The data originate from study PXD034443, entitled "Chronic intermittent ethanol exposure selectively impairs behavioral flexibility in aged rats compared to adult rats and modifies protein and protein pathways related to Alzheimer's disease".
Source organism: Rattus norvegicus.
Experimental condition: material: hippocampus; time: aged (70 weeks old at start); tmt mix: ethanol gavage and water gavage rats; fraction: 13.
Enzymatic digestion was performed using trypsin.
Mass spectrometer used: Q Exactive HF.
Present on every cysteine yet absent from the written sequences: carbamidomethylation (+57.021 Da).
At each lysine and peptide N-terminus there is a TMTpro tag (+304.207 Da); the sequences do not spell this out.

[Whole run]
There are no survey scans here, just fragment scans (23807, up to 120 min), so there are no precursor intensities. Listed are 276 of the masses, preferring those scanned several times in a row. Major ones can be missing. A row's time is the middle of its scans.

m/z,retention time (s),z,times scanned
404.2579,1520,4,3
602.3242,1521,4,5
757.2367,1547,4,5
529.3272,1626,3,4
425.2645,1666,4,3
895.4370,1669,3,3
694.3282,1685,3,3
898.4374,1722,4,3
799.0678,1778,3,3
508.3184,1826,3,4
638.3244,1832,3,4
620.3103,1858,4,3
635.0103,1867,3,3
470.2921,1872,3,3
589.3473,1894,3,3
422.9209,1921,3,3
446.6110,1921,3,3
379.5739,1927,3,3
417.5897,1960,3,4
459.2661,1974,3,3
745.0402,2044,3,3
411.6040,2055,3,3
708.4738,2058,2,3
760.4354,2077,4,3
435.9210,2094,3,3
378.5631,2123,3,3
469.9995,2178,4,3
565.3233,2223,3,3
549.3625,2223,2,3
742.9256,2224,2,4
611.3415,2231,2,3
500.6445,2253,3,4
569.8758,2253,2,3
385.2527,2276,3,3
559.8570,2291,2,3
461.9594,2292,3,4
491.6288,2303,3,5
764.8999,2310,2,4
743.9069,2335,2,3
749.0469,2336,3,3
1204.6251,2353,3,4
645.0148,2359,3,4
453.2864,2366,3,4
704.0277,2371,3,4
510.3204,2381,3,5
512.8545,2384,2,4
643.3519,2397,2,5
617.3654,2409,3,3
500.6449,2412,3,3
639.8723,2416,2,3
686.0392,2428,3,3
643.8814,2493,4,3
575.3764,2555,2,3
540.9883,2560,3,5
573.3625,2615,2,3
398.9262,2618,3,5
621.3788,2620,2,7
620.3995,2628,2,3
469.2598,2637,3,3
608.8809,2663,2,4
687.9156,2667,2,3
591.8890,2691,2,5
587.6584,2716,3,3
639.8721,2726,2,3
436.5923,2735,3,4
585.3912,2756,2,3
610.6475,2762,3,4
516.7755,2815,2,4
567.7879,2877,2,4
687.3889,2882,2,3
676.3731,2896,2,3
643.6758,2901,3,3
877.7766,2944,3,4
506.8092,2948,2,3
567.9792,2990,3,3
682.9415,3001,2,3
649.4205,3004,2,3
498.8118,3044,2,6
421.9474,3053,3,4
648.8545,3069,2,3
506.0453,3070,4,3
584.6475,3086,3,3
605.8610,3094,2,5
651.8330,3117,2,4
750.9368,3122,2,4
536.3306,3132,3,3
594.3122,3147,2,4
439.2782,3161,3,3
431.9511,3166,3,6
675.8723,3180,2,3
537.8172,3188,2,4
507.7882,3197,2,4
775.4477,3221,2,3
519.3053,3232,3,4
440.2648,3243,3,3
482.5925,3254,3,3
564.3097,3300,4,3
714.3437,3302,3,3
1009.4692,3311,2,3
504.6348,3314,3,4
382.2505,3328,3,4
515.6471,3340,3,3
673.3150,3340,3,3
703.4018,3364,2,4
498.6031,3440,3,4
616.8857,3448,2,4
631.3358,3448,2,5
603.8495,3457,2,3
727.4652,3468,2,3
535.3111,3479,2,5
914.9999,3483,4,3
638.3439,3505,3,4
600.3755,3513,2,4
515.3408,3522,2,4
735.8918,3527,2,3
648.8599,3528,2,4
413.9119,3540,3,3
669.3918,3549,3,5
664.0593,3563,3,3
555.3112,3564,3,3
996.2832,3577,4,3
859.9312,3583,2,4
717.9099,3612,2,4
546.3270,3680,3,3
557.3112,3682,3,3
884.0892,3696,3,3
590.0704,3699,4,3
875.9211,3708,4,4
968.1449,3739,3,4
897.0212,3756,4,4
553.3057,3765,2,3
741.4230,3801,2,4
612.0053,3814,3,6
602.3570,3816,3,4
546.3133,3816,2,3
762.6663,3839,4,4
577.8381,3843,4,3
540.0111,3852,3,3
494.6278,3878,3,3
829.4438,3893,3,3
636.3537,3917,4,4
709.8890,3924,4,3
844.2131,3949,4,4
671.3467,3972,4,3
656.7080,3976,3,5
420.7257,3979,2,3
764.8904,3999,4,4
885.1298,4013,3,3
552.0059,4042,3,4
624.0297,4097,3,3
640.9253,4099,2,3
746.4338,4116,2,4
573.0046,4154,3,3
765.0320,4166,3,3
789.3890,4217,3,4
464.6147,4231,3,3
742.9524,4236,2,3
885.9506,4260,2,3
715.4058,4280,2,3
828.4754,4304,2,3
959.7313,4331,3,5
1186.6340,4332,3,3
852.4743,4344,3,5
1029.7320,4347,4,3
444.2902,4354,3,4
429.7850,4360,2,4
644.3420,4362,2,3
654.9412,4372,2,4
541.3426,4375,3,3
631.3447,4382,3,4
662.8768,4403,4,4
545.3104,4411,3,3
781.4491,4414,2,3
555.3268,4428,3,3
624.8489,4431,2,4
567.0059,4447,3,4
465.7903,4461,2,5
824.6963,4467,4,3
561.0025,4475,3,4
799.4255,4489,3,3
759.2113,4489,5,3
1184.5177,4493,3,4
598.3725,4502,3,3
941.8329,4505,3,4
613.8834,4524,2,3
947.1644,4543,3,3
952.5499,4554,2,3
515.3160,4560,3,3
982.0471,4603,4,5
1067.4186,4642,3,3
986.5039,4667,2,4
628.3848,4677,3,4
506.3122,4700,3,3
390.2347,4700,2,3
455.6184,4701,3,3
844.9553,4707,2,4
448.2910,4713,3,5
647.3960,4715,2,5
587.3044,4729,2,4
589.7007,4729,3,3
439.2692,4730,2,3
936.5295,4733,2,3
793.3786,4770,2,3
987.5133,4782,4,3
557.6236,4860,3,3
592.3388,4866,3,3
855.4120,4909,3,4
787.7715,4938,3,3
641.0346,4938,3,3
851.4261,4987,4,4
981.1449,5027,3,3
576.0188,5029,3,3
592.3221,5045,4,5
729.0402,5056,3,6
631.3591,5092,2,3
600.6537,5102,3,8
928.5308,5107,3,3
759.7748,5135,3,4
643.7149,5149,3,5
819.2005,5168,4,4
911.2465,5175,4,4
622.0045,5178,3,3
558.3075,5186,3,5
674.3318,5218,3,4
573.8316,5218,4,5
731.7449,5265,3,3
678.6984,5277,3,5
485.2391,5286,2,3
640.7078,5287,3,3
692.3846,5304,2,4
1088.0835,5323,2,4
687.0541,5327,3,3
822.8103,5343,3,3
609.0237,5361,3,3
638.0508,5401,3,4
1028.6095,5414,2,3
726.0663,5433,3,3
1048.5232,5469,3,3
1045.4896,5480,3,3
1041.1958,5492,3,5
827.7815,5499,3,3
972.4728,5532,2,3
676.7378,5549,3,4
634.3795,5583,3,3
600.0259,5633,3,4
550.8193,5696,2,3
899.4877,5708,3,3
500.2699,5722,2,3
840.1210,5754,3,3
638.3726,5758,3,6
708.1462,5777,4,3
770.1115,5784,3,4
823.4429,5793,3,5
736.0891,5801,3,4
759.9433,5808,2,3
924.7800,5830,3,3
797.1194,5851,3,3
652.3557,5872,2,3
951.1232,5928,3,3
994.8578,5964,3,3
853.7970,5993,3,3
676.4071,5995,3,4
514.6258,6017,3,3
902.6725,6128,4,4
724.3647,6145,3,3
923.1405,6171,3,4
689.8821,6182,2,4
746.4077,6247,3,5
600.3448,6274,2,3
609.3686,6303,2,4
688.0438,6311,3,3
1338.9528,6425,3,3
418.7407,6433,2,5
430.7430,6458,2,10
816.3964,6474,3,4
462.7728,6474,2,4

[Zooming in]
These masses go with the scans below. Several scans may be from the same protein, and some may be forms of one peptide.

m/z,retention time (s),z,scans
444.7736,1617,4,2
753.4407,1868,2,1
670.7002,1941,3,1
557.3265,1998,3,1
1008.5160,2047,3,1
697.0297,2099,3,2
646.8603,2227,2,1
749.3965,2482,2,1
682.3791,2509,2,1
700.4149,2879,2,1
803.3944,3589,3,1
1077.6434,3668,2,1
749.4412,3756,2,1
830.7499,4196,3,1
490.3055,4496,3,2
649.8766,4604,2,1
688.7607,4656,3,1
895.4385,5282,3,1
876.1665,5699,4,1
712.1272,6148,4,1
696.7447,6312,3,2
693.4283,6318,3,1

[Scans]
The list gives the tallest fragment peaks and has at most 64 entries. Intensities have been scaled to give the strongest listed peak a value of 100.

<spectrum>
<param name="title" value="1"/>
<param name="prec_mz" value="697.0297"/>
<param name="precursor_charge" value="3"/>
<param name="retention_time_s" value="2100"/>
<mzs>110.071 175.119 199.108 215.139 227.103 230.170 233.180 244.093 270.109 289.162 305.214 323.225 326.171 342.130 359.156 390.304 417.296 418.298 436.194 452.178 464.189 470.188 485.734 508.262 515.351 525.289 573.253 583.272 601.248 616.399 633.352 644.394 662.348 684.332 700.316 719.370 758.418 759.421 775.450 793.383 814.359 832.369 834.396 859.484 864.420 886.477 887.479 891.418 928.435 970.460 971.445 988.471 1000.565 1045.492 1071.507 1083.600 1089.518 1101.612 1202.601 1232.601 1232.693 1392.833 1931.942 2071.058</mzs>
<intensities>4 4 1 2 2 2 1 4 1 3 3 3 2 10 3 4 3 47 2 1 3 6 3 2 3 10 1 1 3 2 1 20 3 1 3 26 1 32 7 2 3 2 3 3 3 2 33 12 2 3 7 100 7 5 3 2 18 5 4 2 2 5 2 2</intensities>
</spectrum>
Peaks accounted for: y1 +R (175.119), y2 +N (289.162), y4 +HV (525.289), y5 +H (662.348), y6 +G (719.370), y7 +D (834.396), y8 +G (891.418), y9 +P (988.471), y10 +T (1089.518), y11 +L (1202.601), b1 +L (418.298), b2 +P (515.351), b3 +E (644.394), b4 +D (759.421), b5 +Q (887.479), b6 +L (1000.565), b7 +T (1101.612), y4-17 (508.262), y9-18 (970.460), y9-17 (971.445), y9-18^2 (485.734), y10-18 (1071.507), b7-18 (1083.600), a1 (390.304), a3 (616.399), a5 (859.484), TP internal (199.108), LT internal (215.139), PE internal (227.103), DQ internal (244.093), PGD internal (270.109), PED internal (342.130), PGDGH internal (464.189), PEDQ internal (470.188), PEDQL internal (583.272), PGDGHH internal (601.248), imm. H (110.071), whole tag (305.214)
First choice: LPEDQLTPGDGHHVNR
Match confidence: 99%
Lower-ranked matches: none

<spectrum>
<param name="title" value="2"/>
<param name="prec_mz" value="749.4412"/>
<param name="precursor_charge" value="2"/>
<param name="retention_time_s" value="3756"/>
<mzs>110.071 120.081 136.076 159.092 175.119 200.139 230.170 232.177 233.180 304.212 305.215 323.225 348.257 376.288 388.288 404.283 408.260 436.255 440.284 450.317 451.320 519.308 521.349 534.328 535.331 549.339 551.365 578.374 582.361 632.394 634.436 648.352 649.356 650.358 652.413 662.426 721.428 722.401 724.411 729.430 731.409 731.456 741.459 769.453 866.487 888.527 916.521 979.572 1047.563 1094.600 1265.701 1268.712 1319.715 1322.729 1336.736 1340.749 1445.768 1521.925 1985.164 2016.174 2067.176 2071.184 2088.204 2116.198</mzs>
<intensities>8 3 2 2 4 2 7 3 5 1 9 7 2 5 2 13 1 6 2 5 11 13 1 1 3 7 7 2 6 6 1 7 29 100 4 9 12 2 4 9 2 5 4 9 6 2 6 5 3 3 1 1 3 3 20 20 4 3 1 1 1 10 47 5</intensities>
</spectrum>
Peaks accounted for: y1 +K (451.320), y2 +M (582.361), y3 +F (729.430), y4 +H (866.487), y5 +L (979.572), y6 +D (1094.600), b1 +V (404.283), b2 +D (519.308), b3 +L (632.394), b4 +H (769.453), b5 +F (916.521), b6 +M (1047.563), a1 (376.288), a4 (741.459), a5 (888.527), imm. H (110.071), imm. F (120.081), whole tag (305.215)
First choice: VDLHFMK
Match confidence: 99%
Lower-ranked matches: none

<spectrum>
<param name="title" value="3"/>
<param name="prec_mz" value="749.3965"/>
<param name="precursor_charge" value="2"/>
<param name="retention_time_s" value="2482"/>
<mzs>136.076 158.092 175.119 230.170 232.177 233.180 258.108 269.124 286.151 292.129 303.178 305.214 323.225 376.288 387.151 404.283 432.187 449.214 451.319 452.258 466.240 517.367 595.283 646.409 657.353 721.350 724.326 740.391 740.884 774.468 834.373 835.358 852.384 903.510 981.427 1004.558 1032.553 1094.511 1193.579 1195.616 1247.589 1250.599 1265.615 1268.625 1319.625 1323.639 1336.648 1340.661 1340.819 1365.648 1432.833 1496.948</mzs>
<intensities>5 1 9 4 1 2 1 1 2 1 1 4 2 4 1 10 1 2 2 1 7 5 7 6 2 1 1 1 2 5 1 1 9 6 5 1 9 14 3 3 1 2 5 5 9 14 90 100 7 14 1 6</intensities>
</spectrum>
Peaks accounted for: y1 +R (175.119), y2 +Q (303.178), y3 +Y (466.240), y4 +E (595.283), y5 +E (724.326), y6 +Q (852.384), y7 +E (981.427), y8 +L (1094.511), b1 +V (404.283), b2 +L (517.367), b3 +E (646.409), b4 +Q (774.468), b5 +E (903.510), b6 +E (1032.553), b7 +Y (1195.616), y1-17 (158.092), y2-17 (286.151), y3-17 (449.214), y6-18 (834.373), y6-17 (835.358), a1 (376.288), a6 (1004.558), precursor-18^2 (740.391), precursor-17^2 (740.884), EQE internal (387.151), imm. Y (136.076), whole tag (305.214)
First choice: VLEQEEYQR
Match confidence: 99%
Lower-ranked matches: none

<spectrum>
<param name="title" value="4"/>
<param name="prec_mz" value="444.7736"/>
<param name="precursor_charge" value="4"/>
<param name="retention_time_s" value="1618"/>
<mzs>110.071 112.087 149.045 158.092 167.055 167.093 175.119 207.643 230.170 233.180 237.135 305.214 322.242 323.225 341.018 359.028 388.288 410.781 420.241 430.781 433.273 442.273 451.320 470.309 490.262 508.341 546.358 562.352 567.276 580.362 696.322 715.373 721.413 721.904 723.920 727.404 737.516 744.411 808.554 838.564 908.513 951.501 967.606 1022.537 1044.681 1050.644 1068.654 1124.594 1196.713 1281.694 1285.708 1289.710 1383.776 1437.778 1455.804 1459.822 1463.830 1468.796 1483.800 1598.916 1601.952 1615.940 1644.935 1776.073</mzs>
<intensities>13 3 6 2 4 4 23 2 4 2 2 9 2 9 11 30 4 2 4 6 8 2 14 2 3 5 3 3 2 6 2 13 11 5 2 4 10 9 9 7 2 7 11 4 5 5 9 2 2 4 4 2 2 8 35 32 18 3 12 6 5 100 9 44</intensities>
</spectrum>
Peaks accounted for: y1 +R (175.119), y4 +LSD (490.262), y6 +PQ (715.373), b1 +K (737.516), b2 +A (808.554), b9 (1601.952), y1-17 (158.092), y8-17 (951.501), y9-17 (1022.537), b4-17 (1044.681), precursor (1776.073), imm. R-17 (112.087), whole tag (305.214)
First choice: KAPRPQLSDR
Match confidence: 90%
Lower-ranked matches: KTETQEK, probability 5%
More than one peptide fits the precursor and some of the fragments.

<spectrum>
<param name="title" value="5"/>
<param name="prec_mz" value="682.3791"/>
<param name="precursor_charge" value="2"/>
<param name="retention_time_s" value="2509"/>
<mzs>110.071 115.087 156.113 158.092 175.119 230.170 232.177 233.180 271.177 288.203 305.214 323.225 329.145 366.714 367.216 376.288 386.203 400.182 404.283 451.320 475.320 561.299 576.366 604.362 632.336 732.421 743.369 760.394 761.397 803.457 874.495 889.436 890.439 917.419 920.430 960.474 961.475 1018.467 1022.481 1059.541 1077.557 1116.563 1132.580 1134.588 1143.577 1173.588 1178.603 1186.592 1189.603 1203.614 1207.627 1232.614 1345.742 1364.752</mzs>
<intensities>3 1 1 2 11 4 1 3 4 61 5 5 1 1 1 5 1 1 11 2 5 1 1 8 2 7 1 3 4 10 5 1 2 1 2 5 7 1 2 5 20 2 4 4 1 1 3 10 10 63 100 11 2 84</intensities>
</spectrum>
Peaks accounted for: y1 +R (175.119), y2 +L (288.203), y5 +ASD (561.299), y6 +A (632.336), y7 +Q (760.394), y8 +E (889.436), y9 +A (960.474), b1 +V (404.283), b2 +A (475.320), b3 +E (604.362), b4 +Q (732.421), b5 +A (803.457), b6 +A (874.495), y1-17 (158.092), y2-17 (271.177), y3-17 (386.203), y7-17 (743.369), a1 (376.288), a3 (576.366), AEQ internal (329.145), AEQA internal (400.182), whole tag (305.214)
First choice: VAEQAASDLR
Match confidence: 99%
Lower-ranked matches: none

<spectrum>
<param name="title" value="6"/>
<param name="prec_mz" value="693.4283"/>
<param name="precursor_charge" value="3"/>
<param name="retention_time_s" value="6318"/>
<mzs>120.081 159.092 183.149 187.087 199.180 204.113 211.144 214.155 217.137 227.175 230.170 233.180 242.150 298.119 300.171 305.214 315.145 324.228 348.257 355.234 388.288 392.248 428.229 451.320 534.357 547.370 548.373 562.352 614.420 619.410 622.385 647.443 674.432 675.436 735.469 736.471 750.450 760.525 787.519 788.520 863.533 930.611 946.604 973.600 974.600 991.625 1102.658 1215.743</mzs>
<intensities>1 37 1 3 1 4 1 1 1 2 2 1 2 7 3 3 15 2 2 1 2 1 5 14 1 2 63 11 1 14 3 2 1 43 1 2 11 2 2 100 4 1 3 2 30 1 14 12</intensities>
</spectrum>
Peaks accounted for: y1 +K (451.320), y2 +P (548.373), y3 +A (619.410), y4 +M (750.450), y5 +L (863.533), b1 +S (392.248), b3 +GL (562.352), b4 +L (675.436), b5 +L (788.520), b6 +W (974.600), b7 +Q (1102.658), b8 +L (1215.743), a3 (534.357), a4 (647.443), a5 (760.525), a6 (946.604), LL-28 internal (199.180), QL-28 internal (214.155), LL internal (227.175), QL internal (242.150), LW internal (300.171), WQ internal (315.145), QLL internal (355.234), LWQ internal (428.229), imm. W (159.092), whole tag (305.214)
First choice: SGLLLWQLLMAPK
Match confidence: 99%
Lower-ranked matches: none

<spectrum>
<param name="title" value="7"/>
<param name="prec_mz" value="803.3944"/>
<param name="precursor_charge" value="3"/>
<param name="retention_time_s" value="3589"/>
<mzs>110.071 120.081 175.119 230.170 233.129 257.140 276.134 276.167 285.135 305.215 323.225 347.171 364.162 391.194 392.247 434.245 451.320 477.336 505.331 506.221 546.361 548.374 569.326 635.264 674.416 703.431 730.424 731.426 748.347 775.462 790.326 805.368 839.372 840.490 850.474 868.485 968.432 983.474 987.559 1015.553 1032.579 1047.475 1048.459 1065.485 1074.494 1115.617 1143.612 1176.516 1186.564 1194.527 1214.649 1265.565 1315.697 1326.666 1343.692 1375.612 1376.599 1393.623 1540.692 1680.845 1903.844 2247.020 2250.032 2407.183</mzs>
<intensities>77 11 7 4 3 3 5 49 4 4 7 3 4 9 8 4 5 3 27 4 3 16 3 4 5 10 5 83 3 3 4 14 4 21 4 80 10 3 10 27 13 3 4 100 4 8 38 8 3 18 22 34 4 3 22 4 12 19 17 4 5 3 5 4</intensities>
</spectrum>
Peaks accounted for: y1 +R (175.119), y2 +T (276.167), y3 +D (391.194), y4 +D (506.221), y5 +E (635.264), y6 +L (748.347), y7 +G (805.368), y8 +Y (968.432), y9 +P (1065.485), y10 +E (1194.527), y11 +A (1265.565), y12 +Q (1393.623), y13 +F (1540.692), y14^2 +H (839.372), y16 +PE (1903.844), b1 +S (392.247), b2 +L (505.331), b4 +PE (731.426), b5 +H (868.485), b6 +F (1015.553), b7 +Q (1143.612), b8 +A (1214.649), b9 +E (1343.692), y9-18 (1047.475), y9-17 (1048.459), y10-18 (1176.516), y12-18 (1375.612), y12-17 (1376.599), b5-18 (850.474), b9-17 (1326.666), a2 (477.336), a4 (703.431), a5 (840.490), a6 (987.559), a7 (1115.617), a9 (1315.697), HF-28 internal (257.140), FQ internal (276.134), HF internal (285.135), FQA internal (347.171), PEH internal (364.162), imm. H (110.071), imm. F (120.081), whole tag (305.215)
First choice: SLPEHFQAEPYGLEDDTR
Match confidence: 99%
Lower-ranked matches: none

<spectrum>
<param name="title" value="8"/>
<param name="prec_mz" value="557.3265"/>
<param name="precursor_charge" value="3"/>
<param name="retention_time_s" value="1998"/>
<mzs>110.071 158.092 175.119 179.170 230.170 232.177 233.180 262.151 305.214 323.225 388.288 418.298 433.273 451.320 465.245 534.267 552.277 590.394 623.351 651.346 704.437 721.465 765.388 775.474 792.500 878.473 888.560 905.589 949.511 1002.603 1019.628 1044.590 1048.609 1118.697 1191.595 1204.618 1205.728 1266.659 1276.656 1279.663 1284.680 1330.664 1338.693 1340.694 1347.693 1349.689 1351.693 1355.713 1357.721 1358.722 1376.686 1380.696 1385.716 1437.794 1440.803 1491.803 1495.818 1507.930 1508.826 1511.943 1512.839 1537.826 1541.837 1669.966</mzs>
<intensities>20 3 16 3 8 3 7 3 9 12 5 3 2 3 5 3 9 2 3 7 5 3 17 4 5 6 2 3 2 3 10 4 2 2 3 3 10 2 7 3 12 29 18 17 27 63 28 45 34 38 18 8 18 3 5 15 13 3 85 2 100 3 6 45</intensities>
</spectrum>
Peaks accounted for: y1 +R (175.119), y3 +NK (721.465), y4 +A (792.500), y5 +L (905.589), y6 +N (1019.628), y7 +V (1118.697), y8 +S (1205.728), b1 +C (465.245), b2 +S (552.277), b3 +V (651.346), b4 +N (765.388), b5 +L (878.473), b6 +A (949.511), y1-17 (158.092), y2-17 (590.394), y3-17 (704.437), y4-17 (775.474), y5-17 (888.560), y6-17 (1002.603), b2-18 (534.267), a3 (623.351), precursor (1669.966), whole tag (305.214)
First choice: CSVNLANKR
Match confidence: 90%
Lower-ranked matches: none

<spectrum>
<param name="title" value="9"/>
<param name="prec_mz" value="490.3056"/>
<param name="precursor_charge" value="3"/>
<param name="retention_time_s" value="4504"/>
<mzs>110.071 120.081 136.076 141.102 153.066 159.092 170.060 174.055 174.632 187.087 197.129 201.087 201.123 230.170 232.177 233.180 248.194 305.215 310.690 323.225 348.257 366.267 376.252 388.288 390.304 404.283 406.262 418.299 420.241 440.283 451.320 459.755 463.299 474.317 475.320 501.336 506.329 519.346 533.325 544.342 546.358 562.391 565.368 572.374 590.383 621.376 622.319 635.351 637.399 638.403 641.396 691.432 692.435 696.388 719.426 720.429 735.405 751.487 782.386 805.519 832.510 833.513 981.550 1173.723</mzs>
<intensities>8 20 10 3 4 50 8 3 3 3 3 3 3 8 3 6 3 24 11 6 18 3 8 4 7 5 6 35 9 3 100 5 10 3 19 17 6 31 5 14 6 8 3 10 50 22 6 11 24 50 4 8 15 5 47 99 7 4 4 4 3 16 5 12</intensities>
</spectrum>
Peaks accounted for: y1 +K (451.320), y2 +W (637.399), b1 +L (418.299), b2 +T (519.346), b3 +A (590.383), b4 +E (719.426), b5 +I (832.510), y2-17^2 (310.690), b2-18 (501.336), b3-18 (572.374), a1 (390.304), a3 (562.391), a4 (691.432), AE internal (201.087), imm. W (159.092), whole tag (305.215)
First choice: LTAEIWK
Match confidence: 99%
Lower-ranked matches: none

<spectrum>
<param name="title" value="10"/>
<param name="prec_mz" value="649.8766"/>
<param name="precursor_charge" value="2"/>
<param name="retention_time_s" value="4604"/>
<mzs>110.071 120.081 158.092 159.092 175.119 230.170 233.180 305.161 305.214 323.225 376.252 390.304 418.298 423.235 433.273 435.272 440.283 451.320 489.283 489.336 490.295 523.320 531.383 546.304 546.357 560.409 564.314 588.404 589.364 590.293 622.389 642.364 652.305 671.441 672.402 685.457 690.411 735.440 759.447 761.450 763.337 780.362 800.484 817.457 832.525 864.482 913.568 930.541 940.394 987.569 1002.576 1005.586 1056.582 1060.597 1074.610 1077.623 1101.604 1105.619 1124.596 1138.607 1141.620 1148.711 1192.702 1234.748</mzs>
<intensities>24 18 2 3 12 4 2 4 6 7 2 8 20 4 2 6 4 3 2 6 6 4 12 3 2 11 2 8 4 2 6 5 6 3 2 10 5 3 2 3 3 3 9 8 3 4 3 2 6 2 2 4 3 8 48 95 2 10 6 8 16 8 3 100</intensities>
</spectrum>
Peaks accounted for: y1 +R (175.119), y3 +LF (435.272), y4 +E (564.314), b1 +I (418.298), b2 +A (489.336), b3 +V (588.404), b4 +M[Oxidation] (735.440), b5 +E (864.482), y1-17 (158.092), y2-17 (305.161), y4-18 (546.304), y7-64 (817.457), b4-64 (671.441), b5-64 (800.484), b6-64 (913.568), a1 (390.304), a3 (560.409), imm. F (120.081), whole tag (305.214)
First choice: IAVM[Oxidation]ELFR
Match confidence: 85%
Lower-ranked matches: another sequence or form, probability 15%

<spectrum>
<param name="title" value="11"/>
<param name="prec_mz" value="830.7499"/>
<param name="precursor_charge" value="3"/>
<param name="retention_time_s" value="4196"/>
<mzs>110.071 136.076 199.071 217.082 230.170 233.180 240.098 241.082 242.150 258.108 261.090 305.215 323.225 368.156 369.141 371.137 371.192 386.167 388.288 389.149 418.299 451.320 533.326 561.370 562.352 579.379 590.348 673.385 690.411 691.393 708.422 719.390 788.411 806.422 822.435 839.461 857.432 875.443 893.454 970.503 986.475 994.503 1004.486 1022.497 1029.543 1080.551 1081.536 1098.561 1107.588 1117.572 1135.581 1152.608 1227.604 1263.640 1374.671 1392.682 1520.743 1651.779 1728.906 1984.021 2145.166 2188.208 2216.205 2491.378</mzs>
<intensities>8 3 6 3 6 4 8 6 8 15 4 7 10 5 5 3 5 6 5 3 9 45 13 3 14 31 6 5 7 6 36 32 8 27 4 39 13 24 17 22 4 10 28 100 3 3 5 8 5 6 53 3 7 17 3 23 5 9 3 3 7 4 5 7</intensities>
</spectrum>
Peaks accounted for: y1 +K (451.320), y2 +Q (579.379), y3 +E (708.422), y4 +M (839.461), y5 +M (970.503), y6 +Q (1098.561), y7 +E (1227.604), b1 +L (418.299), b2 +D (533.326), b3 +G (590.348), b4 +E (719.390), b5 +S (806.422), b6 +S (893.454), b7 +E (1022.497), b8 +L (1135.581), b9 +Q (1263.640), b10 +E (1392.682), b11 +Q (1520.743), b12 +M (1651.779), y2-18 (561.370), y3-18 (690.411), y3-17 (691.393), y4-17 (822.435), y6-18 (1080.551), y6-17 (1081.536), b5-18 (788.411), b6-18 (875.443), b7-18 (1004.486), b8-18 (1117.572), b10-18 (1374.671), a3 (562.352), a7 (994.503), a8 (1107.588), ES-18 internal (199.071), ES internal (217.082), QE-18 internal (240.098), LQ internal (242.150), QE internal (258.108), ME internal (261.090), QEQ-18 internal (368.156), EQM-18 internal (371.137), ELQ internal (371.192), QEQ internal (386.167), EQM internal (389.149), whole tag (305.215)
First choice: LDGESSELQEQMMEQK
Match confidence: 99%
Lower-ranked matches: none

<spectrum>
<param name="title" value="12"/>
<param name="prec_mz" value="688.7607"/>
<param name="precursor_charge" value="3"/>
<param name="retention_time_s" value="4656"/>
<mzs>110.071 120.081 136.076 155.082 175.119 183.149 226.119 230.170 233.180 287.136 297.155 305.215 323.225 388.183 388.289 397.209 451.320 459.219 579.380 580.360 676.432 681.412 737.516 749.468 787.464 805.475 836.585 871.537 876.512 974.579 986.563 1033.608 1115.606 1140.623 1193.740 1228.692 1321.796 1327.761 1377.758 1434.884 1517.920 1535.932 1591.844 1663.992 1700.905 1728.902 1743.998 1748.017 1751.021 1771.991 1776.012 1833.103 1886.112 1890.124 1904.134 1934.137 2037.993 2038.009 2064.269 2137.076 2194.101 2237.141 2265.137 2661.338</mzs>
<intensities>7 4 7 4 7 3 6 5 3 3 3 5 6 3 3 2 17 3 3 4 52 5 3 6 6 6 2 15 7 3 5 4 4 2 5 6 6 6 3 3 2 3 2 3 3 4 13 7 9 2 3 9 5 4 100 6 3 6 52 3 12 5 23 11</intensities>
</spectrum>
Peaks accounted for: y1 +R (175.119), y7 (871.537), y8 +D (986.563), y9 +E (1115.606), y10 +L (1228.692), y11 +V (1327.761), b1 +K (737.516), b2 +V (836.585), b5 +LED (1193.740), b6 +Q (1321.796), b7 +L (1434.884), b8 +T (1535.932), b9 +Q (1663.992), b8-18 (1517.920), precursor (2064.269), whole tag (305.215)
First choice: KVLEDQLTQILR
Match confidence: 90%
Lower-ranked matches: none

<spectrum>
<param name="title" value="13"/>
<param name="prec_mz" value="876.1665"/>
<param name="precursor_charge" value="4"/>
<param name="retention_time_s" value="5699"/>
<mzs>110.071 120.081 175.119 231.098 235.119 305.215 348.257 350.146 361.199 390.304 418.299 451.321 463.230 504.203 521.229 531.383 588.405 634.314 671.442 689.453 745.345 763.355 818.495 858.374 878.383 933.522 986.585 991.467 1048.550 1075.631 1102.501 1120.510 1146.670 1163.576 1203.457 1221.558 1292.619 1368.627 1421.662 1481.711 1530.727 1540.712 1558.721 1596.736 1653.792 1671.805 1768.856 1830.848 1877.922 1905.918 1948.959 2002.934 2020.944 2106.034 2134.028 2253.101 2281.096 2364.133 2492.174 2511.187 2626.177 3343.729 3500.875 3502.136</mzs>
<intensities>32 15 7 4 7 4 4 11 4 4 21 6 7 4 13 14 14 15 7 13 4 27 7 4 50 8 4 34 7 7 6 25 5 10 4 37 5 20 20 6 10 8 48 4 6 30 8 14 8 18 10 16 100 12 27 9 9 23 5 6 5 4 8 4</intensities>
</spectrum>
Peaks accounted for: y1 +R (175.119), y2 +W (361.199), y3 +C (521.229), y4 +I (634.314), y5 +E (763.355), y6 +D (878.383), y7 +L (991.467), y8 +E (1120.510), y9 +T (1221.558), y10 +F (1368.627), y11 +L (1481.711), y12 +D (1596.736), y14 +PH (1830.848), b1 +I (418.299), b2 +L (531.383), b3 +G (588.405), b4 +T (689.453), b5 +E (818.495), b6 +D (933.522), b7 +D (1048.550), b8 +D (1163.576), b9 +E (1292.619), b10 +E (1421.662), b11 +H (1558.721), b12 +I (1671.805), b13 +P (1768.856), b14 +H (1905.918), b15 +D (2020.944), b16 +L (2134.028), b17 +F (2281.096), b19 +TE (2511.187), y3-17 (504.203), y5-18 (745.345), y8-18 (1102.501), b4-18 (671.442), b11-18 (1540.712), b12-18 (1653.792), b15-18 (2002.934), b18-18 (2364.133), a1 (390.304), a11 (1530.727), a14 (1877.922), a16 (2106.034), a17 (2253.101), TE internal (231.098), PH internal (235.119), PHD internal (350.146), IPHD internal (463.230), imm. H (110.071), imm. F (120.081), whole tag (305.215)
First choice: ILGTEDDDEEHIPHDLFTELDEICWR
Match confidence: 99%
Lower-ranked matches: none

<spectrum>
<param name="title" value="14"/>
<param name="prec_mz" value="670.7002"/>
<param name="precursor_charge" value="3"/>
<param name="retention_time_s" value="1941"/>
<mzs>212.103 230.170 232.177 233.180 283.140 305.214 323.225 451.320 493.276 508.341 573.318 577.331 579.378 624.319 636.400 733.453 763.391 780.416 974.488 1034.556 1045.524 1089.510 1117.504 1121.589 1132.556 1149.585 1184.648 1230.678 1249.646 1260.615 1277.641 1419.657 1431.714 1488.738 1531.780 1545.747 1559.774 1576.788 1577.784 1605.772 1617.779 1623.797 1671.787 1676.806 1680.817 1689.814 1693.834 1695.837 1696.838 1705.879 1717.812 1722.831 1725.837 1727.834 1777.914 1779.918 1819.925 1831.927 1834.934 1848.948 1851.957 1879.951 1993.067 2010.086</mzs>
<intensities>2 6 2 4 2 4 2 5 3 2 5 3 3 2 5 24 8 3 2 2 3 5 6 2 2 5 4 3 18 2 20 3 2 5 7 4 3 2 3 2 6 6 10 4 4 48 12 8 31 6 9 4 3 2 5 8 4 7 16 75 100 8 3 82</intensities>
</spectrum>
Peaks accounted for: y1 +K (451.320), y3 +GA (579.378), y4 +G (636.400), y5 +P (733.453), y10 (1230.678), b2 +GM (493.276), b3 +M (624.319), b4 +R (780.416), b8 (1149.585), b9 +Q (1277.641), b11 +PG (1431.714), b12 +G (1488.738), b13 +A (1559.774), b4-17 (763.391), b6-17 (974.488), b7-17 (1045.524), b8-17 (1132.556), b9-17 (1260.615), a8 (1121.589), a9 (1249.646), a13 (1531.780), precursor (2010.086), whole tag (305.214)
First choice: GMMRPNASQPGGAK
Match confidence: 99%
Lower-ranked matches: none

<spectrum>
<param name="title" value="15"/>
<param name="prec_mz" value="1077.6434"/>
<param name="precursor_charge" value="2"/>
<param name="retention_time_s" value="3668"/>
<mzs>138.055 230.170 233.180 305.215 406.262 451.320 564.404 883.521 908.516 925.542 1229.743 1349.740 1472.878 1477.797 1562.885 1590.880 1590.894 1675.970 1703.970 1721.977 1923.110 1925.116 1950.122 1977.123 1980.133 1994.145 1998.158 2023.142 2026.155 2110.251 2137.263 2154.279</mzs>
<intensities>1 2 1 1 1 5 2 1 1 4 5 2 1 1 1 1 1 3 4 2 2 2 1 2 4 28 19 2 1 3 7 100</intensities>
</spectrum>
Peaks accounted for: y1 +K (451.320), y2 +L (564.404), y8 (1229.743), y10 +SR (1472.878), b1 +T (406.262), b5 (925.542), b9 (1349.740), b10 +Q (1477.797), b11 +L (1590.880), b12 +L (1703.970), b5-17 (908.516), a11 (1562.885), a12 (1675.970), precursor (2154.279), whole tag (305.215)
First choice: TYLSRPPTEQLLK
Match confidence: 90%
Lower-ranked matches: none

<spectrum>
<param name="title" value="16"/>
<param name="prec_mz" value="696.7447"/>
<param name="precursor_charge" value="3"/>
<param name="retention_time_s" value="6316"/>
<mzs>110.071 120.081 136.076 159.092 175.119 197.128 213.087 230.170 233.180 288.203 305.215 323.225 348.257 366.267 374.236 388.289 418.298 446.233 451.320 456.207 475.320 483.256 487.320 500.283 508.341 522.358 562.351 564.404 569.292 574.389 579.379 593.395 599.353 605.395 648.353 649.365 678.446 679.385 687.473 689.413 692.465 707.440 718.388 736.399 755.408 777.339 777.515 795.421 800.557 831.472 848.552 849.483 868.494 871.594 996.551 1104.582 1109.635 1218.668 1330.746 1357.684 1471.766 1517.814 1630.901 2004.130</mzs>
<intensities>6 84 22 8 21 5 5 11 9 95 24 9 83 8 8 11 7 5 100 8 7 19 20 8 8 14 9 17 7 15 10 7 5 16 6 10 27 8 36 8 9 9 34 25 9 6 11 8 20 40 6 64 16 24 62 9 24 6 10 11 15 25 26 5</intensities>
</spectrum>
Peaks accounted for: y1 +K (451.320), y2 +I (564.404), y3 +N (678.446), y4 +V (777.515), y5 +A (848.552), b3 +CAL (649.365), b4 +S (736.399), b5 +L (849.483), b6 +F (996.551), b7 +L (1109.635), b4-18 (718.388), b5-18 (831.472), imm. F (120.081), whole tag (305.215)
First choice: CALSLFLMAVNIK
Match confidence: 99%
Lower-ranked matches: none

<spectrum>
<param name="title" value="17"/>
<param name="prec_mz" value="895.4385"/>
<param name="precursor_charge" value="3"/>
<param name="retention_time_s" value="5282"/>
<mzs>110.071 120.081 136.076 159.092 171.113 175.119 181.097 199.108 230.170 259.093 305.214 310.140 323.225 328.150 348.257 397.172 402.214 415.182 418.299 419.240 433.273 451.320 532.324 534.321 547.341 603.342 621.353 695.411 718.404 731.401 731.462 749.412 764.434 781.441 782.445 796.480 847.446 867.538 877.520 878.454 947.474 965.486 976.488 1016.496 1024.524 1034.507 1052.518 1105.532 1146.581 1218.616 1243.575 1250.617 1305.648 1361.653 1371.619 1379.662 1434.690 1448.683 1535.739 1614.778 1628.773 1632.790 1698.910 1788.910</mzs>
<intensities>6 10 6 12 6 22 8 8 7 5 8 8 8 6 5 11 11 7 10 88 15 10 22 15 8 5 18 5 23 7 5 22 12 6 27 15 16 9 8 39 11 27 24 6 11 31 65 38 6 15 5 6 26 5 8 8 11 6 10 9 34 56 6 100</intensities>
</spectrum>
Peaks accounted for: y1 +R (175.119), y3 +PF (419.240), y4 +I (532.324), y5 +W (718.404), y6 +E (847.446), y7 +E (976.488), y8 +E (1105.532), y9 +L (1218.616), y10 +S (1305.648), y11 +E (1434.690), y12 +T (1535.739), y13 +P (1632.790), b1 +Q (433.273), b2 +T (534.321), b3 +S (621.353), b4 +Q (749.412), b5 +E (878.454), b6 +S (965.486), b7 +S (1052.518), b9 +PT (1250.617), b10 +E (1379.662), y3-17 (402.214), y13-18 (1614.778), b3-18 (603.342), b4-18 (731.401), b6-18 (947.474), b7-18 (1034.507), b10-18 (1361.653), b11-18 (1448.683), a7 (1024.524), PT-28 internal (171.113), PT-18 internal (181.097), PT internal (199.108), EE internal (259.093), PTE-18 internal (310.140), PTE internal (328.150), SPTE internal (415.182), imm. F (120.081), imm. W (159.092), whole tag (305.214)
First choice: QTSQESSPTESLEEEWIPFR
Match confidence: 99%
Lower-ranked matches: none

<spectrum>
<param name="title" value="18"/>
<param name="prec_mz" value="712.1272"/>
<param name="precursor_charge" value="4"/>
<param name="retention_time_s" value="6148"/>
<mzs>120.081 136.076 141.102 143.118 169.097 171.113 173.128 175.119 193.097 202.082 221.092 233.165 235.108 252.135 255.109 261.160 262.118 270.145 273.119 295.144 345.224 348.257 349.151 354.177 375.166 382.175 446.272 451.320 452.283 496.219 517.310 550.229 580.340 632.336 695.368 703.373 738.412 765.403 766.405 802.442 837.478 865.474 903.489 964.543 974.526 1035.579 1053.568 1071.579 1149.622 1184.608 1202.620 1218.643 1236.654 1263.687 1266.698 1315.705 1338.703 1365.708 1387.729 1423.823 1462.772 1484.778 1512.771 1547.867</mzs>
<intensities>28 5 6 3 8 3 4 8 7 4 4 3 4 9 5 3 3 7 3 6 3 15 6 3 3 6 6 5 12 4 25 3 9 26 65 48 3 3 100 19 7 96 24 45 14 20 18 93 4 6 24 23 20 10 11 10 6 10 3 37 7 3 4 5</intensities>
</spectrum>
Peaks accounted for: y1 +R (175.119), y3 +AV (345.224), y4 +T (446.272), y5 +A (517.310), y6 +D (632.336), y7 +A (703.373), y8 +V (802.442), y9 +T (903.489), y10 +A (974.526), y11 +P (1071.579), y12 +M (1202.620), y13 +I (1315.705), y14 +F (1462.772), b1 +F (452.283), b2 +Q (580.340), b3 +D (695.368), b4 +A (766.405), b5 +V (865.474), b6 +V (964.543), b7 +A (1035.579), b8 +N (1149.622), b9 +S (1236.654), y11-18 (1053.568), y12-18 (1184.608), b9-18 (1218.643), b10-18 (1365.708), b11-18 (1512.771), a4 (738.412), a5 (837.478), PA-28 internal (141.102), AV-28 internal (143.118), PA internal (169.097), AV internal (171.113), NS internal (202.082), FI-28 internal (233.165), SF internal (235.108), PAT-18 internal (252.135), ANS-18 internal (255.109), FI internal (261.160), PAT internal (270.145), ANS internal (273.119), FF internal (295.144), NSF internal (349.151), SFF internal (382.175), NSFF internal (496.219), imm. F (120.081)
First choice: FQDAVVANSFFIMPATVADATAVR
Match confidence: 99%
Lower-ranked matches: none

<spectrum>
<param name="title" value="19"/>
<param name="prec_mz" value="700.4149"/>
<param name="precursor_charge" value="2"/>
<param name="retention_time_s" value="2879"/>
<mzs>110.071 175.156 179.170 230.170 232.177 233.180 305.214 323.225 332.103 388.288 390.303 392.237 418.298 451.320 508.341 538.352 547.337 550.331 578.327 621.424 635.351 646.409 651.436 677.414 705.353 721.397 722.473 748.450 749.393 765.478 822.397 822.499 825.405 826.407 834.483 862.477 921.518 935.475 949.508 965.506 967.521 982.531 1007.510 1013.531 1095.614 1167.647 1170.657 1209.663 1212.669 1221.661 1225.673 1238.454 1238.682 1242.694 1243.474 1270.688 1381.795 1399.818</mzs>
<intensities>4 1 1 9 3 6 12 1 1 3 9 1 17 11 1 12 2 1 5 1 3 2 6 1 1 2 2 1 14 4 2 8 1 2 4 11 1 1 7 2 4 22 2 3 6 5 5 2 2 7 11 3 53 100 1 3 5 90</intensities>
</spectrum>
Peaks accounted for: y1 +K (451.320), y2 +S (538.352), y3 +L (651.436), y4 +N (765.478), y5 +G (822.499), y6 +C (982.531), b1 +I (418.298), b2 +C (578.327), b3 +G (635.351), b4 +N (749.393), b5 +L (862.477), b6 +S (949.508), y4-17 (748.450), y6-17 (965.506), a1 (390.303), a2 (550.331), a4 (721.397), a5 (834.483), a6 (921.518), precursor (1399.818), CGN internal (332.103), whole tag (305.214)
First choice: ICGNLSK
Match confidence: 99%
Lower-ranked matches: none

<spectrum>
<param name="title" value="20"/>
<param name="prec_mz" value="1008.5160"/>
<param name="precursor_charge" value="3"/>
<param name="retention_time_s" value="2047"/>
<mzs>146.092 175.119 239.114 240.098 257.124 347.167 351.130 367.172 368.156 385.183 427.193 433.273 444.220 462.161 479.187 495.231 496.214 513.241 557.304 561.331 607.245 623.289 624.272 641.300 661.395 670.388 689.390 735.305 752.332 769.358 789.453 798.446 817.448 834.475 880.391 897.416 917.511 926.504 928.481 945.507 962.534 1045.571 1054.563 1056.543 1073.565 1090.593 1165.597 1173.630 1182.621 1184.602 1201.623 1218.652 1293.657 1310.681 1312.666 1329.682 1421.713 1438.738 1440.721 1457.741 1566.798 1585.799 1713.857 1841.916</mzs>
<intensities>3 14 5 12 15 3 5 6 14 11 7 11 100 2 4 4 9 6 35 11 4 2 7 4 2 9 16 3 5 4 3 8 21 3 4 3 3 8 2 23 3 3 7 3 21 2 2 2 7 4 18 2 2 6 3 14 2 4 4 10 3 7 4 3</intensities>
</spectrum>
Peaks accounted for: y1 +R (175.119), y3 +GD (347.167), y4 +P (444.220), y5 +L (557.304), y6 +I (670.388), y7 +Q (798.446), y8 +Q (926.504), y9 +Q (1054.563), y10 +Q (1182.621), y11 +Q (1310.681), y12 +Q (1438.738), y13 +Q (1566.798), b1 +Q (433.273), b2 +Q (561.331), b3 +Q (689.390), b4 +Q (817.448), b5 +Q (945.507), b6 +Q (1073.565), b7 +Q (1201.623), b8 +Q (1329.682), b9 +Q (1457.741), b10 +Q (1585.799), b11 +Q (1713.857), b12 +Q (1841.916), y4-17 (427.193), y10-17 (1165.597), y11-17 (1293.657), y12-17 (1421.713), b5-17 (928.481), b6-17 (1056.543), b7-17 (1184.602), b8-17 (1312.666), b9-17 (1440.721), a3 (661.395), a4 (789.453), a5 (917.511), a6 (1045.571), a7 (1173.630), QQ internal (257.124), QQQ internal (385.183), QQQQ internal (513.241)
First choice: QQQQQQQQQQQQQQQQILPGDR
Match confidence: 99%
Lower-ranked matches: none

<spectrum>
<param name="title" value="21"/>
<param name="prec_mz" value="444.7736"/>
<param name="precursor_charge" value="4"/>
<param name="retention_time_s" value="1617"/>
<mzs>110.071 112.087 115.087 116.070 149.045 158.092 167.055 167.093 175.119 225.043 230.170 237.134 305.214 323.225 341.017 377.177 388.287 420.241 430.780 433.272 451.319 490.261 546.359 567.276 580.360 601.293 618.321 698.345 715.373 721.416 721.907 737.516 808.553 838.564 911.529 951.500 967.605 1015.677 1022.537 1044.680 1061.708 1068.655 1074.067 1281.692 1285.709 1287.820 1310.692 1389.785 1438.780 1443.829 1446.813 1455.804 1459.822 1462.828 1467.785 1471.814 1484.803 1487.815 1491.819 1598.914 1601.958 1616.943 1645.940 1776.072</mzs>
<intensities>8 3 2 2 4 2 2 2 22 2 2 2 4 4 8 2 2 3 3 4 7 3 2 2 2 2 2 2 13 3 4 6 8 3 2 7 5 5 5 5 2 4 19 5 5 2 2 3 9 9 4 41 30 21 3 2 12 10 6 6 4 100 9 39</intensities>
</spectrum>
Same precursor as scan 4 and at about the same time. Shared peaks include that scan's b1, b2, b9, y1, y4 and y6.
Peaks accounted for: y1 +R (175.119), y3 +SD (377.177), y4 +L (490.261), y5 +Q (618.321), y6 +P (715.373), b1 +K (737.516), b2 +A (808.553), b4 +PR (1061.708), b9 (1601.958), y1-17 (158.092), y5-17 (601.293), y6-17 (698.345), y8-17 (951.500), y9-17 (1022.537), b4-17 (1044.680), precursor (1776.072), imm. R-17 (112.087), whole tag (305.214)
First choice: KAPRPQLSDR
Match confidence: 99%
Lower-ranked matches: none

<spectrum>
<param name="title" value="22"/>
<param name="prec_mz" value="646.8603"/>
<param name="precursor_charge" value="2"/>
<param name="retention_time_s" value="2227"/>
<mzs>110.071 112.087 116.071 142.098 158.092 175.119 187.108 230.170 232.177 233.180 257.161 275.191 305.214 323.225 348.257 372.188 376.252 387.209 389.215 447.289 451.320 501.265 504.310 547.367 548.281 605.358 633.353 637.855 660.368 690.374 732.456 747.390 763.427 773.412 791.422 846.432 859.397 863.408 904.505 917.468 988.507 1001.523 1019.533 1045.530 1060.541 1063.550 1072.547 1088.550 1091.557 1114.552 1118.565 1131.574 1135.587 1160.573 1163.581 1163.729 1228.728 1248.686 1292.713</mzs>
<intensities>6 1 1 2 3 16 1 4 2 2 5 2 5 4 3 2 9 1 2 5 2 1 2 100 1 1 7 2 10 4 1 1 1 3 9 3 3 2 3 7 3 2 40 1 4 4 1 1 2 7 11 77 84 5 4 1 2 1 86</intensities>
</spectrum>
Peaks accounted for: y1 +R (175.119), y3 +DV (389.215), y6 +GTL (660.368), y8 +GE (846.432), y9 +A (917.468), b1 +A (376.252), b2 +A (447.289), b3 +G (504.310), b4 +E (633.353), b5 +G (690.374), b6 +T (791.422), b7 +L (904.505), b8 +D (1019.533), y1-17 (158.092), y2-17 (257.161), y3-17 (372.188), b6-18 (773.412), b8-18 (1001.523), a1 (348.257), a4 (605.358), a6 (763.427), precursor-18^2 (637.855), precursor (1292.713), imm. R-17 (112.087), whole tag (305.214)
First choice: AAGEGTLDVR
Match confidence: 99%
Lower-ranked matches: none

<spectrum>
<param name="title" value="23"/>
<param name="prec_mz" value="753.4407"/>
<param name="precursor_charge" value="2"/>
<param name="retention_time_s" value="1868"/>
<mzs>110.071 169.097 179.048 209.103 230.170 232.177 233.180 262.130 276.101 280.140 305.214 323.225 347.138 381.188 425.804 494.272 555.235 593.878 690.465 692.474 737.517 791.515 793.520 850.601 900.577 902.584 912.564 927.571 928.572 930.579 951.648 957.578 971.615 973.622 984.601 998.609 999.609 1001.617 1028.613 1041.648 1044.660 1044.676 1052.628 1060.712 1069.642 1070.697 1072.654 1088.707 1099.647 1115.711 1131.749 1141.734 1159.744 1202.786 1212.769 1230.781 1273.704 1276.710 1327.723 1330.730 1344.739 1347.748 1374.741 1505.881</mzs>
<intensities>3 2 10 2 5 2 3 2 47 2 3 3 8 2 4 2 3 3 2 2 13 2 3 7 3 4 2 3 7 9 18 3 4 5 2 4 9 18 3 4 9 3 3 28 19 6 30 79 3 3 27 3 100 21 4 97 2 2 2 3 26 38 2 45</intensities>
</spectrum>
Peaks accounted for: y1 +C (179.048), y2 +P (276.101), y3 +A (347.138), y5 +HA (555.235), b1 +K (737.517), b2 +L (850.601), b3 +T (951.648), b4 +H (1088.707), b5 +A (1159.744), b6 +A (1230.781), b4-18 (1070.697), b5-18 (1141.734), b6-18 (1212.769), a4 (1060.712), a5 (1131.749), a6 (1202.786), precursor (1505.881), AP internal (169.097), HA internal (209.103), HAA internal (280.140), THAA internal (381.188), imm. H (110.071), whole tag (305.214)
First choice: KLTHAAPC
Match confidence: 99%
Lower-ranked matches: none

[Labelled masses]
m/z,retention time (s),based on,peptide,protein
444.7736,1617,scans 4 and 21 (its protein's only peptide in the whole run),KAPRPQLSDR,Coq8b (rests on one peptide)
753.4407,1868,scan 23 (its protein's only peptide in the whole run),KLTHAAPC,Glrx3 (rests on one peptide)
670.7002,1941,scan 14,GMMRPNASQPGGAK,Iqsec2
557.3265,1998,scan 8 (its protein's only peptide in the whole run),CSVNLANKR,Fhl1 (rests on one peptide)
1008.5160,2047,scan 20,QQQQQQQQQQQQQQQQILPGDR,Mink1
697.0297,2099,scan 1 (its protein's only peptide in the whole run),LPEDQLTPGDGHHVNR,Hspa13 (rests on one peptide)
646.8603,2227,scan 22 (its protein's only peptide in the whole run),AAGEGTLDVR,Lrrfip1 (rests on one peptide)
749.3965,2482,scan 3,VLEQEEYQR,Myh14
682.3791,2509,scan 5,VAEQAASDLR,Myh14
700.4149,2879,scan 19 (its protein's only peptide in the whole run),ICGNLSK,Gc (rests on one peptide)
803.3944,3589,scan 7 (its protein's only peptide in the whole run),SLPEHFQAEPYGLEDDTR,Arvcf (rests on one peptide)
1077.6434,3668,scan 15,TYLSRPPTEQLLK,Mink1
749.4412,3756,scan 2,VDLHFMK,Slc4a10
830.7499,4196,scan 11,LDGESSELQEQMMEQK,Myh14
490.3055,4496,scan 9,LTAEIWK,Myh14
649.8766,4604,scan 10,IAVM[Oxidation]ELFR,Ddb1
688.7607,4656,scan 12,KVLEDQLTQILR,Hectd4
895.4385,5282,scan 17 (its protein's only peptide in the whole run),QTSQESSPTESLEEEWIPFR,Pafah2 (rests on one peptide)
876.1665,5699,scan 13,ILGTEDDDEEHIPHDLFTELDEICWR,Slc4a10
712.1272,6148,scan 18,FQDAVVANSFFIMPATVADATAVR,Ubr4
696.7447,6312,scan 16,CALSLFLMAVNIK,Ubr4
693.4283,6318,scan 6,SGLLLWQLLMAPK,Hectd4

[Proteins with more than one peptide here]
- Scans 2 and 13: 2 peptides of Sodium-driven chloride bicarbonate exchanger (Slc4a10, Q80ZA5). These scans cover residues 102-127 and 316-322 of its 1117 residues.
- Scans 3, 5, 9 and 11: 4 peptides of Myosin heavy chain 14 (Myh14, A0A8I6A9A3). These scans cover residues 516-524, 637-643, 1122-1137 and 1598-1607 of its 2041 residues.
- Scans 6 and 12: 2 peptides of HECT domain E3 ubiquitin protein ligase 4 (Hectd4, A0A8I5ZZM0). These scans cover residues 830-842 and 3818-3829 of its 4506 residues.
- Scans 15 and 20: 2 peptides of Misshapen-like kinase 1 (Mink1, F1LP90). These scans cover residues 273-285 and 481-502 of its 1336 residues.
- Scans 16 and 18: 2 peptides of E3 ubiquitin-protein ligase UBR4 (Ubr4, Q2TL32). These scans cover residues 273-296 and 4003-4015 of its 5194 residues.